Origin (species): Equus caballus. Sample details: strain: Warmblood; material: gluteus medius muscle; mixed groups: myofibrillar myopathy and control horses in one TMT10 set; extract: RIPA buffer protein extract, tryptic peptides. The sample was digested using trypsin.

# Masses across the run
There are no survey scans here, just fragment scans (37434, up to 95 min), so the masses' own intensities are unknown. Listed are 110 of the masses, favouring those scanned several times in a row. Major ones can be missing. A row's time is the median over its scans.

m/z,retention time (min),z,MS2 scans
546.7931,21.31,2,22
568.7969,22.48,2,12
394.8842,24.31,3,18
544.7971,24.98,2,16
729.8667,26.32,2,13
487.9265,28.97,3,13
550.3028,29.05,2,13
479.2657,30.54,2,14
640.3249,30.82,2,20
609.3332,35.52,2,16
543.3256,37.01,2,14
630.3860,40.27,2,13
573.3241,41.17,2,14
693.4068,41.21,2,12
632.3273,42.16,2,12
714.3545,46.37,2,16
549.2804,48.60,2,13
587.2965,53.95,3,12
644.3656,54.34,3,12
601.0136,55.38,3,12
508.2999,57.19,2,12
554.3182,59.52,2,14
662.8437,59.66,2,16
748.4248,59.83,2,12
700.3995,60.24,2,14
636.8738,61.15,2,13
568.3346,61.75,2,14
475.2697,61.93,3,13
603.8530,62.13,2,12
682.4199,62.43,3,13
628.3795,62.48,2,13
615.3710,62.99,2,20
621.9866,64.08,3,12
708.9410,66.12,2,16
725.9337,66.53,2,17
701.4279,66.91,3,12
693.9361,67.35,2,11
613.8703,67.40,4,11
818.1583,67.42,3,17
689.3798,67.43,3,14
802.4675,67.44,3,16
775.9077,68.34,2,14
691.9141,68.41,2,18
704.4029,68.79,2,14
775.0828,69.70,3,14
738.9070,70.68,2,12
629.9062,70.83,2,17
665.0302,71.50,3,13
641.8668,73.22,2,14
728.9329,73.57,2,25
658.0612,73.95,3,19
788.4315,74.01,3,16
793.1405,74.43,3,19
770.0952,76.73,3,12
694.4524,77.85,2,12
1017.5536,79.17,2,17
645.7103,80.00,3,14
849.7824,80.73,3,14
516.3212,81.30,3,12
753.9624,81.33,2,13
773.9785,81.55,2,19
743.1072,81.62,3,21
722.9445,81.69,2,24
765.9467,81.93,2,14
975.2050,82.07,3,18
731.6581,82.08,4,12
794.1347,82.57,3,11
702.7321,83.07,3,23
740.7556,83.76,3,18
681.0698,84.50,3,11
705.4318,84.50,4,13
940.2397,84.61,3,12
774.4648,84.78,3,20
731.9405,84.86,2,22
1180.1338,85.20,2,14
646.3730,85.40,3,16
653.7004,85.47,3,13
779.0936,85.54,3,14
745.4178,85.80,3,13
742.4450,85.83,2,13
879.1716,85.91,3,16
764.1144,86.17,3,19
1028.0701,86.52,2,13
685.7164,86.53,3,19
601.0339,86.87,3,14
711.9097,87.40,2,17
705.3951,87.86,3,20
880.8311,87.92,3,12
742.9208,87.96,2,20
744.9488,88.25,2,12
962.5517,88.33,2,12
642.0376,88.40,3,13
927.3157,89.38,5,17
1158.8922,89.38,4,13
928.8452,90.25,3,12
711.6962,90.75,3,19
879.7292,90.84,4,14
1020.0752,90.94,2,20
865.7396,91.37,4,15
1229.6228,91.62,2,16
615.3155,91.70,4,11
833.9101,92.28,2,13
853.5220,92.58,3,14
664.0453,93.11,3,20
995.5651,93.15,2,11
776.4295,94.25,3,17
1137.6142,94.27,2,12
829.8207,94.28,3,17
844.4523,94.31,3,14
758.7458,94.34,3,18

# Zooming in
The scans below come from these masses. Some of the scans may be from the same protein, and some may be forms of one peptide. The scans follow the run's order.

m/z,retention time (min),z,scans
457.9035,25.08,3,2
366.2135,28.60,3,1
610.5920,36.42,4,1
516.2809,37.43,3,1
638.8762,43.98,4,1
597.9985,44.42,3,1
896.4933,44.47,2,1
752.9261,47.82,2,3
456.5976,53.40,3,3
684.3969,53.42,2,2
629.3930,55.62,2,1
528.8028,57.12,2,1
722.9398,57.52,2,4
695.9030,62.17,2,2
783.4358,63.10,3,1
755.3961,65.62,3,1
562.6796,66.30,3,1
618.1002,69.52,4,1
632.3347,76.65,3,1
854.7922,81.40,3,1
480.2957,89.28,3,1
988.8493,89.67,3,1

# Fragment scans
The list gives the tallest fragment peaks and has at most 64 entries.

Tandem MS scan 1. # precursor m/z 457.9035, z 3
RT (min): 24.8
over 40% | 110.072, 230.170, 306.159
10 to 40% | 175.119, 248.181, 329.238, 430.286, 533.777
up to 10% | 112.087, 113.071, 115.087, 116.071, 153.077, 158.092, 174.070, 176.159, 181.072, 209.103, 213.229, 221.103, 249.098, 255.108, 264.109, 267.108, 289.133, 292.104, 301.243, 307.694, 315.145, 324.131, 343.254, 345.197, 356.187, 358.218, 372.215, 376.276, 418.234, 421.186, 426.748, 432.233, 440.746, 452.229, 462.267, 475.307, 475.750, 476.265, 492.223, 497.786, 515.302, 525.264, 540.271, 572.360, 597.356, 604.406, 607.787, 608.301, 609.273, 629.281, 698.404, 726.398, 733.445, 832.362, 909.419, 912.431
Identified fragments:
175.119: y1 +R
306.159: y2 +M
421.186: y3 +D
492.223: y4 +A
629.281: y5 +H
315.145: y5^2
343.254: b1 +[+229.1629]-I
307.694: b3^2 +DR
372.215: b4^2 +E
440.746: b5^2 +H
476.265: b6^2 +A
533.777: b7^2 +D
158.092: y1-NH3
289.133: y2-NH3
597.356: b3-NH3
726.398: b4-NH3
432.233: b5-NH3^2
525.264: b7-NH3^2
430.286: a2
452.229: p-NH3^3
209.103: int. HA
249.098: int. EH-H2O
267.108: int. EH
324.131: int. HAD
110.072: imm H
112.087: imm R-NH3
230.170: whole tag
Best candidate: [+229.1629]-IDREHADMR
Probability correct: 0.99
From: Secernin 3 (SCRN3, A0A5F5PXV9)

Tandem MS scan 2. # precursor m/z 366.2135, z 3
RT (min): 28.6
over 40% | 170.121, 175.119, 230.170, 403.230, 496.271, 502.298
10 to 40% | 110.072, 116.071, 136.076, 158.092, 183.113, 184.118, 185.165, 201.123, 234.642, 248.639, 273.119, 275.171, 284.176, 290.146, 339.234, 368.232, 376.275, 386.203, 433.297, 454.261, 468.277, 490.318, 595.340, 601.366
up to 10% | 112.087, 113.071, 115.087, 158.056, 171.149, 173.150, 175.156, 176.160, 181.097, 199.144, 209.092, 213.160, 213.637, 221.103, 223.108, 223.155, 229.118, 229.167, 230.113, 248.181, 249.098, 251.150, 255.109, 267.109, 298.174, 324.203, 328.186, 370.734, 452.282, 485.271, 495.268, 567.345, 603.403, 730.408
Identified fragments:
175.119: y1 +R
290.146: y2 +D
403.230: y3 +L
502.298: y4 +V
601.366: y5 +V
201.123: y5^3
730.408: y6 +E
184.118: b1^2 +[+229.1629]-H
496.271: b2 +E
248.639: b2^2
595.340: b3 +V
298.174: b3^2
158.092: y1-NH3
273.119: y2-NH3
386.203: y3-NH3
485.271: y4-NH3
339.234: a1
468.277: a2
567.345: a3
171.149: int. VV-CO
185.165: int. VL-CO
199.144: int. VV
213.160: int. VL
229.118: int. EV
328.186: int. EVV
110.072: imm H
112.087: imm R-NH3
230.170: whole tag
Best candidate: [+229.1629]-HEVVLDR
Probability correct: 0.99
From: Tripartite motif-containing protein 54 (TRIM54, F6ULR5)

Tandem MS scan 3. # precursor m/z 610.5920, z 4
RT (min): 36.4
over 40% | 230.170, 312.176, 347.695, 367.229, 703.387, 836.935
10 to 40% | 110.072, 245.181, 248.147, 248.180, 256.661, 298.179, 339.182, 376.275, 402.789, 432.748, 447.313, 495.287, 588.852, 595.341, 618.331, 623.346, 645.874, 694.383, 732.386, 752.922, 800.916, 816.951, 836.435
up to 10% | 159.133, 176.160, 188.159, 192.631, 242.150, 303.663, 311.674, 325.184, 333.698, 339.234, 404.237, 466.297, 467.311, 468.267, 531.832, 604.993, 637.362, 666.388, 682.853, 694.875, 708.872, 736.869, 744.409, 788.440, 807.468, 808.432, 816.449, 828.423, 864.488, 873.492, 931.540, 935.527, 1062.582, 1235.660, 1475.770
Identified fragments:
376.275: y1 +K[+229.1629]
447.313: y2 +A
402.789: y3^2 +K[+229.1629]
467.311: y4^2 +E
531.832: y5^2 +E
588.852: y6^2 +N
645.874: y7^2 +N
703.387: y8^2 +D
752.922: y9^2 +V
788.440: y10^2 +A
816.951: y11^2 +G
873.492: y12^2 +L
367.229: b1 +[+229.1629]-H
495.287: b2 +Q
248.147: b2^2
623.346: b3 +Q
312.176: b3^2
694.383: b4 +A
347.695: b4^2
807.468: b5 +L
404.237: b5^2
864.488: b6 +G
432.748: b6^2
935.527: b7 +A
468.267: b7^2
637.362: y7-NH3^2
694.875: y8-NH3^2
744.409: y9-NH3^2
808.432: y11-NH3^2
303.663: b3-NH3^2
339.182: b4-NH3^2
339.234: a1
666.388: a4
242.150: int. ALG
110.072: imm H
230.170: whole tag
Best candidate: [+229.1629]-HQQALGAVDNNEEK[+229.1629]AK[+229.1629]
Probability correct: 0.99
From: Secernin 3 (SCRN3, A0A5F5PXV9)

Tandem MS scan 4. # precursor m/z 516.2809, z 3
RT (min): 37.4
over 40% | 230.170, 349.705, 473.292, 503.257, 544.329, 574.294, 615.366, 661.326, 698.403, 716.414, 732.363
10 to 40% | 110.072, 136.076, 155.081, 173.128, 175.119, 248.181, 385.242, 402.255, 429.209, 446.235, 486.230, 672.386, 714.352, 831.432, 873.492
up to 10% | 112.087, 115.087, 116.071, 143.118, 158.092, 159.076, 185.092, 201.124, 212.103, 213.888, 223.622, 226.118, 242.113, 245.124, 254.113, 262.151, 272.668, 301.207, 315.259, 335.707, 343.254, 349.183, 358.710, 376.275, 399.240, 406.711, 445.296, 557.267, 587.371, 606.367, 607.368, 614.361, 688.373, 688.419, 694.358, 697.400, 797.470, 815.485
Identified fragments:
175.119: y1 +R
262.151: y2 +S
349.183: y3 +S
446.235: y4 +P
223.622: y4^2
503.257: y5 +G
574.294: y6 +A
661.326: y7 +S
732.363: y8 +A
831.432: y9 +V
301.207: b1 +[+229.1629]-A
402.255: b2 +T
473.292: b3 +A
544.329: b4 +A
615.366: b5 +A
716.414: b6 +T
815.485: b7 +V
158.092: y1-NH3
245.124: y2-NH3
429.209: y4-NH3
486.230: y5-NH3
557.267: y6-NH3
714.352: y8-H2O
698.403: b6-H2O
797.470: b7-H2O
445.296: a3
587.371: a5
688.419: a6
155.081: int. GP
159.076: int. AS
173.128: int. TV-CO
185.092: int. PS
201.124: int. TV
226.118: int. AGP
242.113: int. GPS
112.087: imm R-NH3
230.170: whole tag
Best candidate: [+229.1629]-ATAAATVASAGPSSR
Probability correct: 0.99
From: Microtubule-associated protein (MAP4, A0A3Q2LJQ0)

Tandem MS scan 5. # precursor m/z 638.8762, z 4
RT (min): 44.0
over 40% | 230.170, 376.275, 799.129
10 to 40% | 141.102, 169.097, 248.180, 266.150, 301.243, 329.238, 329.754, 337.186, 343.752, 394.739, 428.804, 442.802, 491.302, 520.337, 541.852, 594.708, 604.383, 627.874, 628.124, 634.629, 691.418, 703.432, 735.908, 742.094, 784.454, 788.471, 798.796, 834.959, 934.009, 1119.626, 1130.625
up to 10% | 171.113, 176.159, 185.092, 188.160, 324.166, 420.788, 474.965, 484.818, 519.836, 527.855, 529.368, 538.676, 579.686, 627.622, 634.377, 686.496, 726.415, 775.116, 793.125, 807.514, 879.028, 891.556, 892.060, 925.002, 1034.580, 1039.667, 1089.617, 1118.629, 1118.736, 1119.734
Identified fragments:
376.275: y1 +K[+229.1629]
491.302: y2 +D
604.383: y3 +L
691.418: y4 +S
788.471: y5 +P
394.739: y5^2
1130.625: y9
735.908: y12^2 +PSR
834.959: y14^2 +PT
934.009: y16^2 +PT
742.094: y17^3 +K[+229.1629]
329.238: b1 +[+229.1629]-V
686.496: b2 +K[+229.1629]
343.752: b2^2
442.802: b4^2 +PT
541.852: b6^2 +PT
474.965: b9^3 +PSR
726.415: b17^3
925.002: y16-H2O^2
703.432: b9-NH3^2
301.243: a1
634.377: p-H2O^4
634.629: p-NH3^4
185.092: int. PS
230.170: whole tag
Best candidate: [+229.1629]-VK[+229.1629]PTPTPSRPSGTPSLDK[+229.1629]
Probability correct: 0.99
From: Microtubule-associated protein (MAP4, A0A3Q2LJQ0)

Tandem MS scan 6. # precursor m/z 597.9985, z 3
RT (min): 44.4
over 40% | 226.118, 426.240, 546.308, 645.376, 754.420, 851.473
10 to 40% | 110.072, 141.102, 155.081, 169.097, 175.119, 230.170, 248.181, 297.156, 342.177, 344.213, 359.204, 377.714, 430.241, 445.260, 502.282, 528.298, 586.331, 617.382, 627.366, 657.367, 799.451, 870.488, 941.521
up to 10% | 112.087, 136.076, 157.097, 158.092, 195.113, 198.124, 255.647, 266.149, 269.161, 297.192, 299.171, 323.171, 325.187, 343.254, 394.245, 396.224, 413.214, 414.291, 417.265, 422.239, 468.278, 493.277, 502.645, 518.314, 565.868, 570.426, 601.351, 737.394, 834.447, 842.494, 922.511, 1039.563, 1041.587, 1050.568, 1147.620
Identified fragments:
175.119: y1 +R
359.204: y3 +PS
430.241: y4 +A
586.331: y6 +GV
657.367: y7 +A
754.420: y8 +P
377.714: y8^2
851.473: y9 +P
426.240: y9^2
922.511: y10 +A
1050.568: y12 +GA
1147.620: y13 +P
344.213: b1 +[+229.1629]-N
445.260: b2 +T
546.308: b3 +T
645.376: b4 +V
799.451: b6 +PG
870.488: b7 +A
941.521: b8 +A
158.092: y1-NH3
342.177: y3-NH3
413.214: y4-NH3
737.394: y8-NH3
834.447: y9-NH3
528.298: b3-H2O
627.366: b4-H2O
417.265: a2
518.314: a3
617.382: a4
842.494: a7
141.102: int. AP-CO
155.081: int. PG
157.097: int. GV
169.097: int. AP
195.113: int. PP
226.118: int. PGA
266.149: int. APP
297.156: int. PGAA
299.171: int. AGVA
323.171: int. PPAG
325.187: int. VPGA
396.224: int. PAGVA
422.239: int. PPAGV
493.277: int. PPAGVA
112.087: imm R-NH3
230.170: whole tag
Best candidate: [+229.1629]-NTTVPGAAPPAGVAPSR
Probability correct: 0.99
From: Microtubule-associated protein (MAP4, A0A3Q2LJQ0)

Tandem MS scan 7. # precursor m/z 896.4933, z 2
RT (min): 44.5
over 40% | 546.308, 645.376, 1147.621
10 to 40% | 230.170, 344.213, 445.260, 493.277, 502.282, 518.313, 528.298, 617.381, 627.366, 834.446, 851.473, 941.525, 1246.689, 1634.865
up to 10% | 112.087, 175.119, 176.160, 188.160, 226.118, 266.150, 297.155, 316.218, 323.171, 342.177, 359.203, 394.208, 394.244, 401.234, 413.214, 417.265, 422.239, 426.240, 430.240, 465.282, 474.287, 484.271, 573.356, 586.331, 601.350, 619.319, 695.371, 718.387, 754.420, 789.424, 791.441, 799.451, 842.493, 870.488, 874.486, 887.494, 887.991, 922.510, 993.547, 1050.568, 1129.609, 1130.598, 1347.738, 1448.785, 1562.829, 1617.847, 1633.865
Same neutral mass as scan 6, in a different charge state and at about the same time. Shared peaks include scan 6's y4, y6, y8, y9, y9^2, y10, y12 and y13.
Identified fragments:
175.119: y1 +R
359.203: y3 +PS
430.240: y4 +A
586.331: y6 +GV
754.420: y8 +PA
851.473: y9 +P
426.240: y9^2
922.510: y10 +A
993.547: y11 +A
1050.568: y12 +G
1147.621: y13 +P
1246.689: y14 +V
1347.738: y15 +T
1448.785: y16 +T
344.213: b1 +[+229.1629]-N
445.260: b2 +T
546.308: b3 +T
645.376: b4 +V
799.451: b6 +PG
870.488: b7 +A
941.525: b8 +A
342.177: y3-NH3
413.214: y4-NH3
834.446: y9-NH3
1129.609: y13-H2O
1130.598: y13-NH3
528.298: b3-H2O
627.366: b4-H2O
316.218: a1
417.265: a2
518.313: a3
617.381: a4
842.493: a7
887.494: p-H2O^2
887.991: p-NH3^2
226.118: int. PGA
266.150: int. APP
297.155: int. PGAA
323.171: int. PPAG
394.208: int. PGAAP
422.239: int. PPAGV
493.277: int. PPAGVA
112.087: imm R-NH3
230.170: whole tag
Best candidate: [+229.1629]-NTTVPGAAPPAGVAPSR
Probability correct: 0.99
From: Microtubule-associated protein (MAP4, A0A3Q2LJQ0)

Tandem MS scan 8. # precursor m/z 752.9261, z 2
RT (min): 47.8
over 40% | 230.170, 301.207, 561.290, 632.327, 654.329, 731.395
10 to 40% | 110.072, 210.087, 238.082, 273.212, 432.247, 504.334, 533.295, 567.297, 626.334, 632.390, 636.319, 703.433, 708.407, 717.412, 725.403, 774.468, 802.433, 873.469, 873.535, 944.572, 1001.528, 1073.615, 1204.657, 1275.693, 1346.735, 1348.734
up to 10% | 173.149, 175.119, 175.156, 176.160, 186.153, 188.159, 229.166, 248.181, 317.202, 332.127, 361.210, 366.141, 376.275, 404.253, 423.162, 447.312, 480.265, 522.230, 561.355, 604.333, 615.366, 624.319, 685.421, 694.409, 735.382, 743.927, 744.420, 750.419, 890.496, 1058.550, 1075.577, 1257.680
Identified fragments:
376.275: y1 +K[+229.1629]
504.334: y3 +AG
632.390: y4 +Q
703.433: y5 +A
774.468: y6 +A
873.535: y7 +V
1073.615: y9 +SP[+15.9949]
361.210: b1 +[+229.1629]-M
432.247: b2 +A
632.327: b4 +SP[+15.9949]
731.395: b5 +V
802.433: b6 +A
873.469: b7 +A
1001.528: b8 +Q
615.366: y4-NH3
404.253: a2
604.333: a4
743.927: p-H2O^2
744.420: p-NH3^2
230.170: whole tag
Best candidate: [+229.1629]-MASP[+15.9949]VAAQAGK[+229.1629]
Probability correct: 0.55
Alternatives: [+229.1629]-M[+15.9949]ASPVAAQAGK[+229.1629] (0.30); [+229.1629]-AM[+15.9949]SPVAAQAGK[+229.1629] (0.15)
From: Succinate--CoA ligase [GDP-forming] subunit beta, mitochondrial (SUCLG2, A0A9L0SDR7)

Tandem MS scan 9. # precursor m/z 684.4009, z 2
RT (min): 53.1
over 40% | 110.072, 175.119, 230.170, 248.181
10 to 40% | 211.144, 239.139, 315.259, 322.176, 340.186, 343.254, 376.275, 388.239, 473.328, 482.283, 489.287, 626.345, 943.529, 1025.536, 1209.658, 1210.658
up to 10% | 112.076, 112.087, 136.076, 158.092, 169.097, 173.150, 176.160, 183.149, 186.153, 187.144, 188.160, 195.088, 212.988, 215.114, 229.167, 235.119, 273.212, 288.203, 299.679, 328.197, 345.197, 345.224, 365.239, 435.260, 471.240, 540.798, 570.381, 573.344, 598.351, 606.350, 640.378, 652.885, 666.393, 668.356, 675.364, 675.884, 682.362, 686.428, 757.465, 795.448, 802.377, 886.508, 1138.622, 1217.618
Identified fragments:
175.119: y1 +R
288.203: y2 +L
482.283: y4 +GH
682.362: y6 +AE
795.448: y7 +L
1025.536: y9 +TE
343.254: b1 +[+229.1629]-I
573.344: b3 +TE
686.428: b4 +L
757.465: b5 +A
886.508: b6 +E
943.529: b7 +G
540.798: b8^2 +H
158.092: y1-NH3
315.259: a1
675.884: p-NH3^2
110.072: imm H
112.087: imm R-NH3
230.170: whole tag
Best candidate: [+229.1629]-ITELAEGHLR
Probability correct: 0.90
From: Microtubule-associated protein (MAP4, A0A3Q2LJQ0)

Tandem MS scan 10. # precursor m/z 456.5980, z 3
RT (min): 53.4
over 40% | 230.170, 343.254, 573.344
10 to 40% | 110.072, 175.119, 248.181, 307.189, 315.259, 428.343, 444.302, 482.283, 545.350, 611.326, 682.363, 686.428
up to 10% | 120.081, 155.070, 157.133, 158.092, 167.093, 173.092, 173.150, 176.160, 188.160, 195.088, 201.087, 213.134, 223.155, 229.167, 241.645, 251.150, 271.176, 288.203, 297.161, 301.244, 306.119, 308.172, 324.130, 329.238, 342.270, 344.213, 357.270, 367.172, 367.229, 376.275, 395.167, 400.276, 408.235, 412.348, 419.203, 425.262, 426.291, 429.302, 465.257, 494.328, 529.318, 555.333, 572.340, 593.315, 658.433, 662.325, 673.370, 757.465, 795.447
The same neutral mass as scan 9, at another charge and at about the same time. Shared peaks include that scan's b3, b4, b5, y1, y2, y4, y6 and y7.
Identified fragments:
175.119: y1 +R
288.203: y2 +L
425.262: y3 +H
213.134: y3^2
482.283: y4 +G
241.645: y4^2
611.326: y5 +E
682.363: y6 +A
795.447: y7 +L
343.254: b1 +[+229.1629]-I
444.302: b2 +T
573.344: b3 +E
686.428: b4 +L
757.465: b5 +A
158.092: y1-NH3
271.176: y2-NH3
408.235: y3-NH3
465.257: y4-NH3
593.315: y5-H2O
297.161: y5-H2O^2
426.291: b2-H2O
555.333: b3-H2O
315.259: a1
545.350: a3
658.433: a4
167.093: int. GH-CO
173.092: int. AE-CO
195.088: int. GH
201.087: int. AE
223.155: int. HL-CO
251.150: int. HL
306.119: int. EGH-H2O
308.172: int. GHL
324.130: int. EGH
395.167: int. AEGH
110.072: imm H
230.170: whole tag
Best candidate: [+229.1629]-ITELAEGHLR
Probability correct: 0.99
From: Microtubule-associated protein (MAP4, A0A3Q2LJQ0)

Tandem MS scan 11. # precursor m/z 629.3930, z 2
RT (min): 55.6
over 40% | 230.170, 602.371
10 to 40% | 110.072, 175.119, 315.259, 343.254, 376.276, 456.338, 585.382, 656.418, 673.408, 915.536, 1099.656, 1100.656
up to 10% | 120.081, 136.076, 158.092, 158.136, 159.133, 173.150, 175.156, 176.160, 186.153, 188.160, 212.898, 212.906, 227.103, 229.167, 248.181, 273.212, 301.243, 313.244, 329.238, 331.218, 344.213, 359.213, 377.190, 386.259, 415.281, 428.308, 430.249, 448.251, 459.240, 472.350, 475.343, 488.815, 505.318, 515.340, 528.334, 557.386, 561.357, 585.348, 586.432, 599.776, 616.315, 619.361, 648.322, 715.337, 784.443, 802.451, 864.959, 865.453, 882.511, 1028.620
Identified fragments:
376.276: y1 +K[+229.1629]
505.318: y2 +E
602.371: y3 +P
673.408: y4 +A
802.451: y5 +E
915.536: y6 +L
343.254: b1 +[+229.1629]-I
456.338: b2 +L
585.382: b3 +E
656.418: b4 +A
882.511: b6 +PE
585.348: y3-NH3
784.443: y5-H2O
315.259: a1
557.386: a3
227.103: int. PE
230.170: whole tag
Best candidate: [+229.1629]-ILEAPEK[+229.1629]
Probability correct: 0.99
From: Microtubule-associated protein (MAP4, A0A3Q2LJQ0)

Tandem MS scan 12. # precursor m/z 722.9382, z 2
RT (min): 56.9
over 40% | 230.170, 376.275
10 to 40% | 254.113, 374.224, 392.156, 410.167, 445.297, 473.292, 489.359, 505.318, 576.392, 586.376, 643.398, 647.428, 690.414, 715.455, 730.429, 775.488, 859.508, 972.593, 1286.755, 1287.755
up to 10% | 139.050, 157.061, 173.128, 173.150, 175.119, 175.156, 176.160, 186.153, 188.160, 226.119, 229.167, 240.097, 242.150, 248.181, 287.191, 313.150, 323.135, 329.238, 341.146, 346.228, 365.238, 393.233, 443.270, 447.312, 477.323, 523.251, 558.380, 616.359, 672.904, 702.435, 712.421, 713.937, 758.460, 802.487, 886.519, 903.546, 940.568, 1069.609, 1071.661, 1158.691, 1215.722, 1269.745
Identified fragments:
376.275: y1 +K[+229.1629]
505.318: y2 +E
715.455: y4 +PL
802.487: y5 +S
859.508: y6 +G
972.593: y7 +I
1071.661: y8 +V
1158.691: y9 +S
287.191: b1 +[+229.1629]-G
374.224: b2 +S
473.292: b3 +V
586.376: b4 +I
643.398: b5 +G
730.429: b6 +S
940.568: b8 +PL
1069.609: b9 +E
393.233: y5-NH3^2
712.421: b6-H2O
346.228: a2
445.297: a3
558.380: a4
702.435: a6
713.937: p-H2O^2
230.170: whole tag
Best candidate: [+229.1629]-GSVIGSPLEK[+229.1629]
Probability correct: 0.99
From: Fetuin B (FETUB, F6RRV1)

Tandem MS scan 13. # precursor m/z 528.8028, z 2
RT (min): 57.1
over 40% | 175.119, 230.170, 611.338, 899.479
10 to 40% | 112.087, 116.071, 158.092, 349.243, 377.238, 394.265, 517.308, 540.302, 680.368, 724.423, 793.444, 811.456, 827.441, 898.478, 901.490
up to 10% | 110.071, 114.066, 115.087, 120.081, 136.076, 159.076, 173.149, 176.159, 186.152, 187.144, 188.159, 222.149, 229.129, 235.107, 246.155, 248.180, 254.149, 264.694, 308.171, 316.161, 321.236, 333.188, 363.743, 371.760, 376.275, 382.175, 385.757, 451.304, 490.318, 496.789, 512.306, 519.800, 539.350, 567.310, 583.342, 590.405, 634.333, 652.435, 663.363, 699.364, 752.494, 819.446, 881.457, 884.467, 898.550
Identified fragments:
175.119: y1 +R
246.155: y2 +A
333.188: y3 +S
517.308: y5 +AL
680.368: y6 +Y
377.238: b1 +[+229.1629]-F
540.302: b2 +Y
611.338: b3 +A
724.423: b4 +L
811.456: b5 +S
158.092: y1-NH3
229.129: y2-NH3
316.161: y3-NH3
793.444: b5-H2O
349.243: a1
512.306: a2
583.342: a3
519.800: p-H2O^2
159.076: int. SA
235.107: int. YA
112.087: imm R-NH3
120.081: imm F
136.076: imm Y
230.170: whole tag
Best candidate: [+229.1629]-FYALSAR
Probability correct: 0.98
From: Calreticulin (A0A9L0RBQ7)

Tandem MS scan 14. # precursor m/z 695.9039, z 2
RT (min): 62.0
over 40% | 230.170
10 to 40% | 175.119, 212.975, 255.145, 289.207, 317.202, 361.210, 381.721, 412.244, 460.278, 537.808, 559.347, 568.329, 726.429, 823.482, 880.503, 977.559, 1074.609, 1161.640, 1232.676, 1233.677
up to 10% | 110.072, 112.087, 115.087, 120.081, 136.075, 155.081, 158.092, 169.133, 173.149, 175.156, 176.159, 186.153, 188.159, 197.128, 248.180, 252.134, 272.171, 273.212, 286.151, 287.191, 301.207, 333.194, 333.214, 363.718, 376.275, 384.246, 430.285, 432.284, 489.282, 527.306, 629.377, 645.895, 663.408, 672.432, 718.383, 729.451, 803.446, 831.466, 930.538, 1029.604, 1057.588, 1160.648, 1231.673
Identified fragments:
175.119: y1 +R
272.171: y2 +P
629.377: y5 +PLF
726.429: y6 +P
363.718: y6^2
823.482: y7 +P
412.244: y7^2
880.503: y8 +G
977.559: y9 +P
489.282: y9^2
1074.609: y10 +P
537.808: y10^2
317.202: b1 +[+229.1629]-S
568.329: b4 +PPG
158.092: y1-NH3
255.145: y2-NH3
1057.588: y10-NH3
289.207: a1
155.081: int. PG
252.134: int. PPG
112.087: imm R-NH3
120.081: imm F
230.170: whole tag
Best candidate: [+229.1629]-SPPGPPPLFPR
Probability correct: 0.99
From: Fetuin B (FETUB, F6RRV1)

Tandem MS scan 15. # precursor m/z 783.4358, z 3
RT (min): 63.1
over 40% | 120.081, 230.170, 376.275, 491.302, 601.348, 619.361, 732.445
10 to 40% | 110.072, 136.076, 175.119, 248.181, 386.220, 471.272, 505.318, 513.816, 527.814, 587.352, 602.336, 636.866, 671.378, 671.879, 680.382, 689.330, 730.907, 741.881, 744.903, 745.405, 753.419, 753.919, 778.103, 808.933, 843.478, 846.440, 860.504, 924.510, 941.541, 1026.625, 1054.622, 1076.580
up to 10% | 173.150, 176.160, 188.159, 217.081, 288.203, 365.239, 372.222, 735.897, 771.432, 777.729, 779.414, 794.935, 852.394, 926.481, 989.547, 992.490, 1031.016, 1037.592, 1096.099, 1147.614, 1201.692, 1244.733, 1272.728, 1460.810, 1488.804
Identified fragments:
376.275: y1 +K[+229.1629]
491.302: y2 +D
619.361: y3 +Q
732.445: y4 +L
860.504: y5 +Q
989.547: y6 +E
1076.580: y7 +S
1147.614: y8 +A
771.432: b4
386.220: b4^2
941.541: b6 +IG
471.272: b6^2
1054.622: b7 +I
527.814: b7^2
1201.692: b8 +F
601.348: b8^2
1272.728: b9 +A
636.866: b9^2
680.382: b10^2 +S
1488.804: b11 +E
744.903: b11^2
808.933: b12^2 +Q
602.336: y3-NH3
843.478: y5-NH3
753.419: b4-H2O
924.510: b6-NH3
1037.592: b7-NH3
671.378: b10-H2O^2
735.897: b11-H2O^2
1026.625: a7
1244.733: a9
1460.810: a11
217.081: int. SE
120.081: imm F
230.170: whole tag
671.879: b10-H2O^2 iso1
745.405: b11^2 iso1
Best candidate: [+229.1629]-QRQEIGIFASEQLQDK[+229.1629]
Probability correct: 0.98
From: Microtubule-associated protein (MAP4, A0A3Q2LJQ0)

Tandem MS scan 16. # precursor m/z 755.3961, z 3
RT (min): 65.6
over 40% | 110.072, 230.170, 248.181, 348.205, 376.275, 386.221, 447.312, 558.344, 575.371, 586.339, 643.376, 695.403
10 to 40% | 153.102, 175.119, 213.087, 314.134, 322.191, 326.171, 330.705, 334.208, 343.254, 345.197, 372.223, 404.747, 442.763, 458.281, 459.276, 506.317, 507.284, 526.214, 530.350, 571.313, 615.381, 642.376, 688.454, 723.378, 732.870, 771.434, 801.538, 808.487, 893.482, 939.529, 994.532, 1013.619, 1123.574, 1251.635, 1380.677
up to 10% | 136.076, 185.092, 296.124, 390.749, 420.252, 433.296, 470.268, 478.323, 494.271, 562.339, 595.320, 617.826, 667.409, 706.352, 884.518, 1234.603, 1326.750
Identified fragments:
175.119: y1 +R
494.271: y4 +GYV
595.320: y5 +T
723.378: y6 +Q
893.482: y8 +GI
994.532: y9 +T
1123.574: y10 +E
1251.635: y11 +Q
1380.677: y12 +E
343.254: b1 +[+229.1629]-L
506.317: b2 +Y
643.376: b3 +H
322.191: b3^2
771.434: b4 +Q
386.221: b4^2
884.518: b5 +L
442.763: b5^2
507.284: b6^2 +E
571.313: b7^2 +Q
706.352: y6-NH3
1234.603: y11-NH3
478.323: a2
615.381: a3
110.072: imm H
136.076: imm Y
230.170: whole tag
Best candidate: [+229.1629]-LYHQLEQETGIQTGYVR
Probability correct: 0.99
From: Pyruvate dehydrogenase phosphatase regulatory subunit, mitochondrial (PDPR, F6YND8)
Another precursor seems to contribute: [+229.1629]-TQVHIMPDTPDIIQAK[+229.1629] [z=3] - y1 376.275, y2 447.312, b2 459.276, b3 558.344, y3 575.371, y4 688.454, b4 695.403, y5 801.538, b5 808.487, b6 939.529, y7 1013.619, y10 1326.750

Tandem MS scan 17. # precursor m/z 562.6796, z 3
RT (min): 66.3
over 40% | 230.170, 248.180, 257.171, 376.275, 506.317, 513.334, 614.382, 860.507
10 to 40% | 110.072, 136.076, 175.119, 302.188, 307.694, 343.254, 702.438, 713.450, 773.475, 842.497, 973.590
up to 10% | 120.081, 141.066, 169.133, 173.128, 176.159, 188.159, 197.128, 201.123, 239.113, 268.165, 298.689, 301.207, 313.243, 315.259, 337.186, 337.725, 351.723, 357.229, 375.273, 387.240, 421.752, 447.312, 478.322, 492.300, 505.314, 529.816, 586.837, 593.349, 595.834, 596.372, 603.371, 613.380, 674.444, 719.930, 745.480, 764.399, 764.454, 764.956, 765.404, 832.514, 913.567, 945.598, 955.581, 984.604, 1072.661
Identified fragments:
376.275: y1 +K[+229.1629]
513.334: y2 +H
257.171: y2^2
614.382: y3 +T
307.694: y3^2
713.450: y4 +V
357.229: y4^2
913.567: y6 +SL
984.604: y7 +A
343.254: b1 +[+229.1629]-L
506.317: b2 +Y
603.371: b3 +P
702.438: b4 +V
773.475: b5 +A
860.507: b6 +S
973.590: b7 +L
1072.661: b8 +V
596.372: y3-H2O
298.689: y3-H2O^2
842.497: b6-H2O
955.581: b7-H2O
315.259: a1
478.322: a2
674.444: a4
745.480: a5
832.514: a6
945.598: a7
169.133: int. PV-CO
173.128: int. SL-CO
197.128: int. PV
201.123: int. SL
239.113: int. TH
268.165: int. PVA
110.072: imm H
136.076: imm Y
230.170: whole tag
Best candidate: [+229.1629]-LYPVASLVTHK[+229.1629]
Probability correct: 0.99
From: Pyruvate dehydrogenase phosphatase regulatory subunit, mitochondrial (PDPR, A0A9L0TJE2)

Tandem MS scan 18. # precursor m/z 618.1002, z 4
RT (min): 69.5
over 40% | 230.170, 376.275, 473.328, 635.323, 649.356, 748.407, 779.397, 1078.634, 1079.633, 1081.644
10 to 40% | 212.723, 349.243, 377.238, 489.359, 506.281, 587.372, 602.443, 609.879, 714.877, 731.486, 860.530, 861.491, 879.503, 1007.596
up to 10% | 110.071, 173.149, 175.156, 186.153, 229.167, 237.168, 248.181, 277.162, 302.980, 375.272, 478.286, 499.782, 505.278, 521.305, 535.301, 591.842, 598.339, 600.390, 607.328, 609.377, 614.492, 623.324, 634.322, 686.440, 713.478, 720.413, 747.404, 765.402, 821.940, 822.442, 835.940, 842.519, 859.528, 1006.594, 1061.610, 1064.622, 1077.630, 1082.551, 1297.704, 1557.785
Identified fragments:
376.275: y1 +K[+229.1629]
473.328: y2 +P
237.168: y2^2
587.372: y3 +N
686.440: y4 +V
499.782: b6^2
535.301: b7^2 +A
591.842: b8^2 +I
1297.704: b9 +D
649.356: b9^2
714.877: b10^2 +M
1557.785: b11 +E
779.397: b11^2
835.940: b12^2 +I
230.170: whole tag
Best candidate: [+229.1629]-RLQEQNAIDMEIIVNPK[+229.1629]
Probability correct: 0.99
From: UTP--glucose-1-phosphate uridylyltransferase (UGP2, A0A9L0SRU3)

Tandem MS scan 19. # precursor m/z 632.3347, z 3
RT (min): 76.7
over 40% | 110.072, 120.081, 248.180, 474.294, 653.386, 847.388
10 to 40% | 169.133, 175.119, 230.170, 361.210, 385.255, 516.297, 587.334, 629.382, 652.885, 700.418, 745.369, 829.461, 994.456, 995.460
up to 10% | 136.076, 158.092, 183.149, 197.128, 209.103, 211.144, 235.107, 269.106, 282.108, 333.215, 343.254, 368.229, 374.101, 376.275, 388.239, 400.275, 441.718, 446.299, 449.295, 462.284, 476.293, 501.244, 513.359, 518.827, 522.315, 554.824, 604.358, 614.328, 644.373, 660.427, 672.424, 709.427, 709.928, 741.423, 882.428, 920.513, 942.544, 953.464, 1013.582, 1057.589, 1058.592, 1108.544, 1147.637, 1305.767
Identified fragments:
175.119: y1 +R
501.244: y3 +YY
614.328: y4 +L
745.369: y5 +M
882.428: y6 +H
441.718: y6^2
953.464: y7 +A
388.239: b2 +[+229.1629]-SA
516.297: b3 +Q
587.334: b4 +A
700.418: b5 +L
829.461: b6 +E
942.544: b7 +L
1013.582: b8 +A
158.092: y1-NH3
672.424: a5
110.072: imm H
136.076: imm Y
230.170: whole tag
Best candidate: [+229.1629]-SAQALELAHMLYYR
Probability correct: 0.99
From: Transmembrane protein 143 (TMEM143, A0A5F5PTE2)

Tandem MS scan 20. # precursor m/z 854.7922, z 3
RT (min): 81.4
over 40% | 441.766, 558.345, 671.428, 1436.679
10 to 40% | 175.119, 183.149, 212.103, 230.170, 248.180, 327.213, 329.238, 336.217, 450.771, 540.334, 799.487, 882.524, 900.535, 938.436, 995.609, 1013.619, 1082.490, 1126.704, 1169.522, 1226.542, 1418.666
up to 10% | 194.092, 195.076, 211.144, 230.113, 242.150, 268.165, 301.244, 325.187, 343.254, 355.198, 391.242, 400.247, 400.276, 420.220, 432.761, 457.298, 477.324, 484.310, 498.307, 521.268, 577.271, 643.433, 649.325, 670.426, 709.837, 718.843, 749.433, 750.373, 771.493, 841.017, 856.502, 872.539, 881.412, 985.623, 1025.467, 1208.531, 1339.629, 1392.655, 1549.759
Identified fragments:
175.119: y1 +R
420.220: y4 +SSA
521.268: y5 +T
649.325: y6 +Q
750.373: y7 +T
881.412: y8 +M
938.436: y9 +G
1025.467: y10 +S
1082.490: y11 +G
1169.522: y12 +S
1226.542: y13 +G
1339.629: y14 +L
1436.679: y15 +P
718.843: y15^2
1549.759: y16 +I
329.238: b1 +[+229.1629]-V
400.276: b2 +A
457.298: b3 +G
558.345: b4 +T
671.428: b5 +L
799.487: b6 +Q
900.535: b7 +T
1013.619: b8 +L
1126.704: b9 +I
1208.531: y13-H2O
1418.666: y15-H2O
709.837: y15-H2O^2
540.334: b4-H2O
882.524: b7-H2O
995.609: b8-H2O
301.244: a1
643.433: a5
771.493: a6
872.539: a7
985.623: a8
183.149: int. IP-CO
211.144: int. IP
212.103: int. QT-H2O
230.113: int. QT
242.150: int. LQ
268.165: int. PLG
355.198: int. PLGS
230.170: whole tag
Best candidate: [+229.1629]-VAGTLQTLIPLGSGSGMTQTSSAR
Probability correct: 0.99
From: Microtubule-associated protein (MAP4, A0A3Q2LJQ0)

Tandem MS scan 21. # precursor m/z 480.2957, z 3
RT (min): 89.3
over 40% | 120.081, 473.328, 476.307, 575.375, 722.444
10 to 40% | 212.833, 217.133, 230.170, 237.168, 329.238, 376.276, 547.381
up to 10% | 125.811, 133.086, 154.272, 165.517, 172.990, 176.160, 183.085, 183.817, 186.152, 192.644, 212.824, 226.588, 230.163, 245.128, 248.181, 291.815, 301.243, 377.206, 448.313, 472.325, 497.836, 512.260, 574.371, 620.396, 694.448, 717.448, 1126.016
Identified fragments:
376.276: y1 +K[+229.1629]
473.328: y2 +P
237.168: y2^2
620.396: y3 +F
717.448: y4 +P
329.238: b1 +[+229.1629]-V
476.307: b2 +F
575.375: b3 +V
722.444: b4 +F
301.243: a1
448.313: a2
547.381: a3
694.448: a4
217.133: int. FP-CO
245.128: int. FP
120.081: imm F
230.170: whole tag
Best candidate: [+229.1629]-VFVFPFPK[+229.1629]
Probability correct: 0.99
From: Fetuin B (FETUB, F6RRV1)

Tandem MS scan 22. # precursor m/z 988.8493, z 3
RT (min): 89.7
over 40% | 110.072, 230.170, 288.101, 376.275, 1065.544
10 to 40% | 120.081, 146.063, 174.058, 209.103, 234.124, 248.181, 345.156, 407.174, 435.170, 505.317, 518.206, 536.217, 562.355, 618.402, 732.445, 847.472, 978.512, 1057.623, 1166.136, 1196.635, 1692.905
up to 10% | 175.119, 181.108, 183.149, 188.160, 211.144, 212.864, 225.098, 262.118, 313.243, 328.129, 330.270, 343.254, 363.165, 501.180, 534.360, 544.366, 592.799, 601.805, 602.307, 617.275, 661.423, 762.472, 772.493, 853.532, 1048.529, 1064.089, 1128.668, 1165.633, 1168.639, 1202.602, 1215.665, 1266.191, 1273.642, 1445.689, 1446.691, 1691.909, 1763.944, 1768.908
Identified fragments:
376.275: y1 +K[+229.1629]
505.317: y2 +E
618.402: y3 +L
732.445: y4 +N
847.472: y5 +D
978.512: y6 +M
1065.544: y7 +S
1202.602: y8 +H
601.805: y8^2
1273.642: y9 +A
1445.689: y11 +GD
1768.908: y14 +PLL
1165.633: y17^2 +GFK[+229.1629]
174.058: b1 +[+42.0106]-M
288.101: b2 +N
435.170: b3 +F
536.217: b4 +T
1196.635: b8
1691.909: b13
592.799: y8-H2O^2
518.206: b4-H2O
617.275: b5-H2O
146.063: a1
407.174: a3
1168.639: a8
181.108: int. AH-CO
183.149: int. PL-CO
209.103: int. AH
211.144: int. PL
225.098: int. HS
234.124: int. NF-CO
262.118: int. NF
345.156: int. NFT-H2O
363.165: int. NFT
562.355: int. GFK[+229.1629]
661.423: int. VGFK[+229.1629]
110.072: imm H
120.081: imm F
230.170: whole tag
602.307: y8^2 iso1
1166.136: y17^2 iso1
1446.691: y11 iso1
1692.905: b13 iso1
Best candidate: [+42.0106]-MNFTVGFK[+229.1629]PLLGDAHSMDNLEK[+229.1629]
Probability correct: 0.99
From: Tripartite motif-containing protein 54 (TRIM54, F6ULR5)

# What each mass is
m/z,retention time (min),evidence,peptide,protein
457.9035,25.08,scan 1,[+229.1629]-IDREHADMR,SCRN3
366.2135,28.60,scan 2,[+229.1629]-HEVVLDR,TRIM54
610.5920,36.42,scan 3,[+229.1629]-HQQALGAVDNNEEK[+229.1629]AK[+229.1629],SCRN3
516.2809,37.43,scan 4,[+229.1629]-ATAAATVASAGPSSR,MAP4
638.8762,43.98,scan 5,[+229.1629]-VK[+229.1629]PTPTPSRPSGTPSLDK[+229.1629],MAP4
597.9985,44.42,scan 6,[+229.1629]-NTTVPGAAPPAGVAPSR,MAP4
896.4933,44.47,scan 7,[+229.1629]-NTTVPGAAPPAGVAPSR,MAP4
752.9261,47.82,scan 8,[+229.1629]-MASP[+15.9949]VAAQAGK[+229.1629] (site uncertain),SUCLG2
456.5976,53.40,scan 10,[+229.1629]-ITELAEGHLR,MAP4
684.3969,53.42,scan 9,[+229.1629]-ITELAEGHLR,MAP4
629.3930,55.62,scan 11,[+229.1629]-ILEAPEK[+229.1629],MAP4
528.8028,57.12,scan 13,[+229.1629]-FYALSAR,Calreticulin (A0A9L0RBQ7)
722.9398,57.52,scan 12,[+229.1629]-GSVIGSPLEK[+229.1629],FETUB
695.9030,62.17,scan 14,[+229.1629]-SPPGPPPLFPR,FETUB
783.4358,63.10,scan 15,[+229.1629]-QRQEIGIFASEQLQDK[+229.1629],MAP4
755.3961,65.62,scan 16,[+229.1629]-LYHQLEQETGIQTGYVR,PDPR
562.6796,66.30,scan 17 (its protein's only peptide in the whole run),[+229.1629]-LYPVASLVTHK[+229.1629],PDPR (rests on one peptide)
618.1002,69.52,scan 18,[+229.1629]-RLQEQNAIDMEIIVNPK[+229.1629],UGP2
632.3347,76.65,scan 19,[+229.1629]-SAQALELAHMLYYR,TMEM143
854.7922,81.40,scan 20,[+229.1629]-VAGTLQTLIPLGSGSGMTQTSSAR,MAP4
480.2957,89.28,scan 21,[+229.1629]-VFVFPFPK[+229.1629],FETUB
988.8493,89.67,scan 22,[+42.0106]-MNFTVGFK[+229.1629]PLLGDAHSMDNLEK[+229.1629],TRIM54

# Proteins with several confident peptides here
- Scans 1 and 3: 2 peptides of Secernin 3 (SCRN3, A0A5F5PXV9). These scans cover residues 196-204 and 355-370 of its 423 residues.
- Scans 2 and 22: 2 peptides of Tripartite motif-containing protein 54 (TRIM54, F6ULR5). These scans cover residues 1-22 and 92-98 of its 375 residues.
- Scans 4, 5, 6, 7, 9, 10, 11, 15 and 20: 7 peptides of Microtubule-associated protein (MAP4, A0A3Q2LJQ0). These scans cover residues 966-981, 1092-1115, 1509-1518, 1671-1677, 1879-1893 and 1941-1975 of its 2221 residues.
- Scans 12, 14 and 21: 3 peptides of Fetuin B (FETUB, F6RRV1). These scans cover residues 29-39, 245-254 and 342-349 of its 371 residues.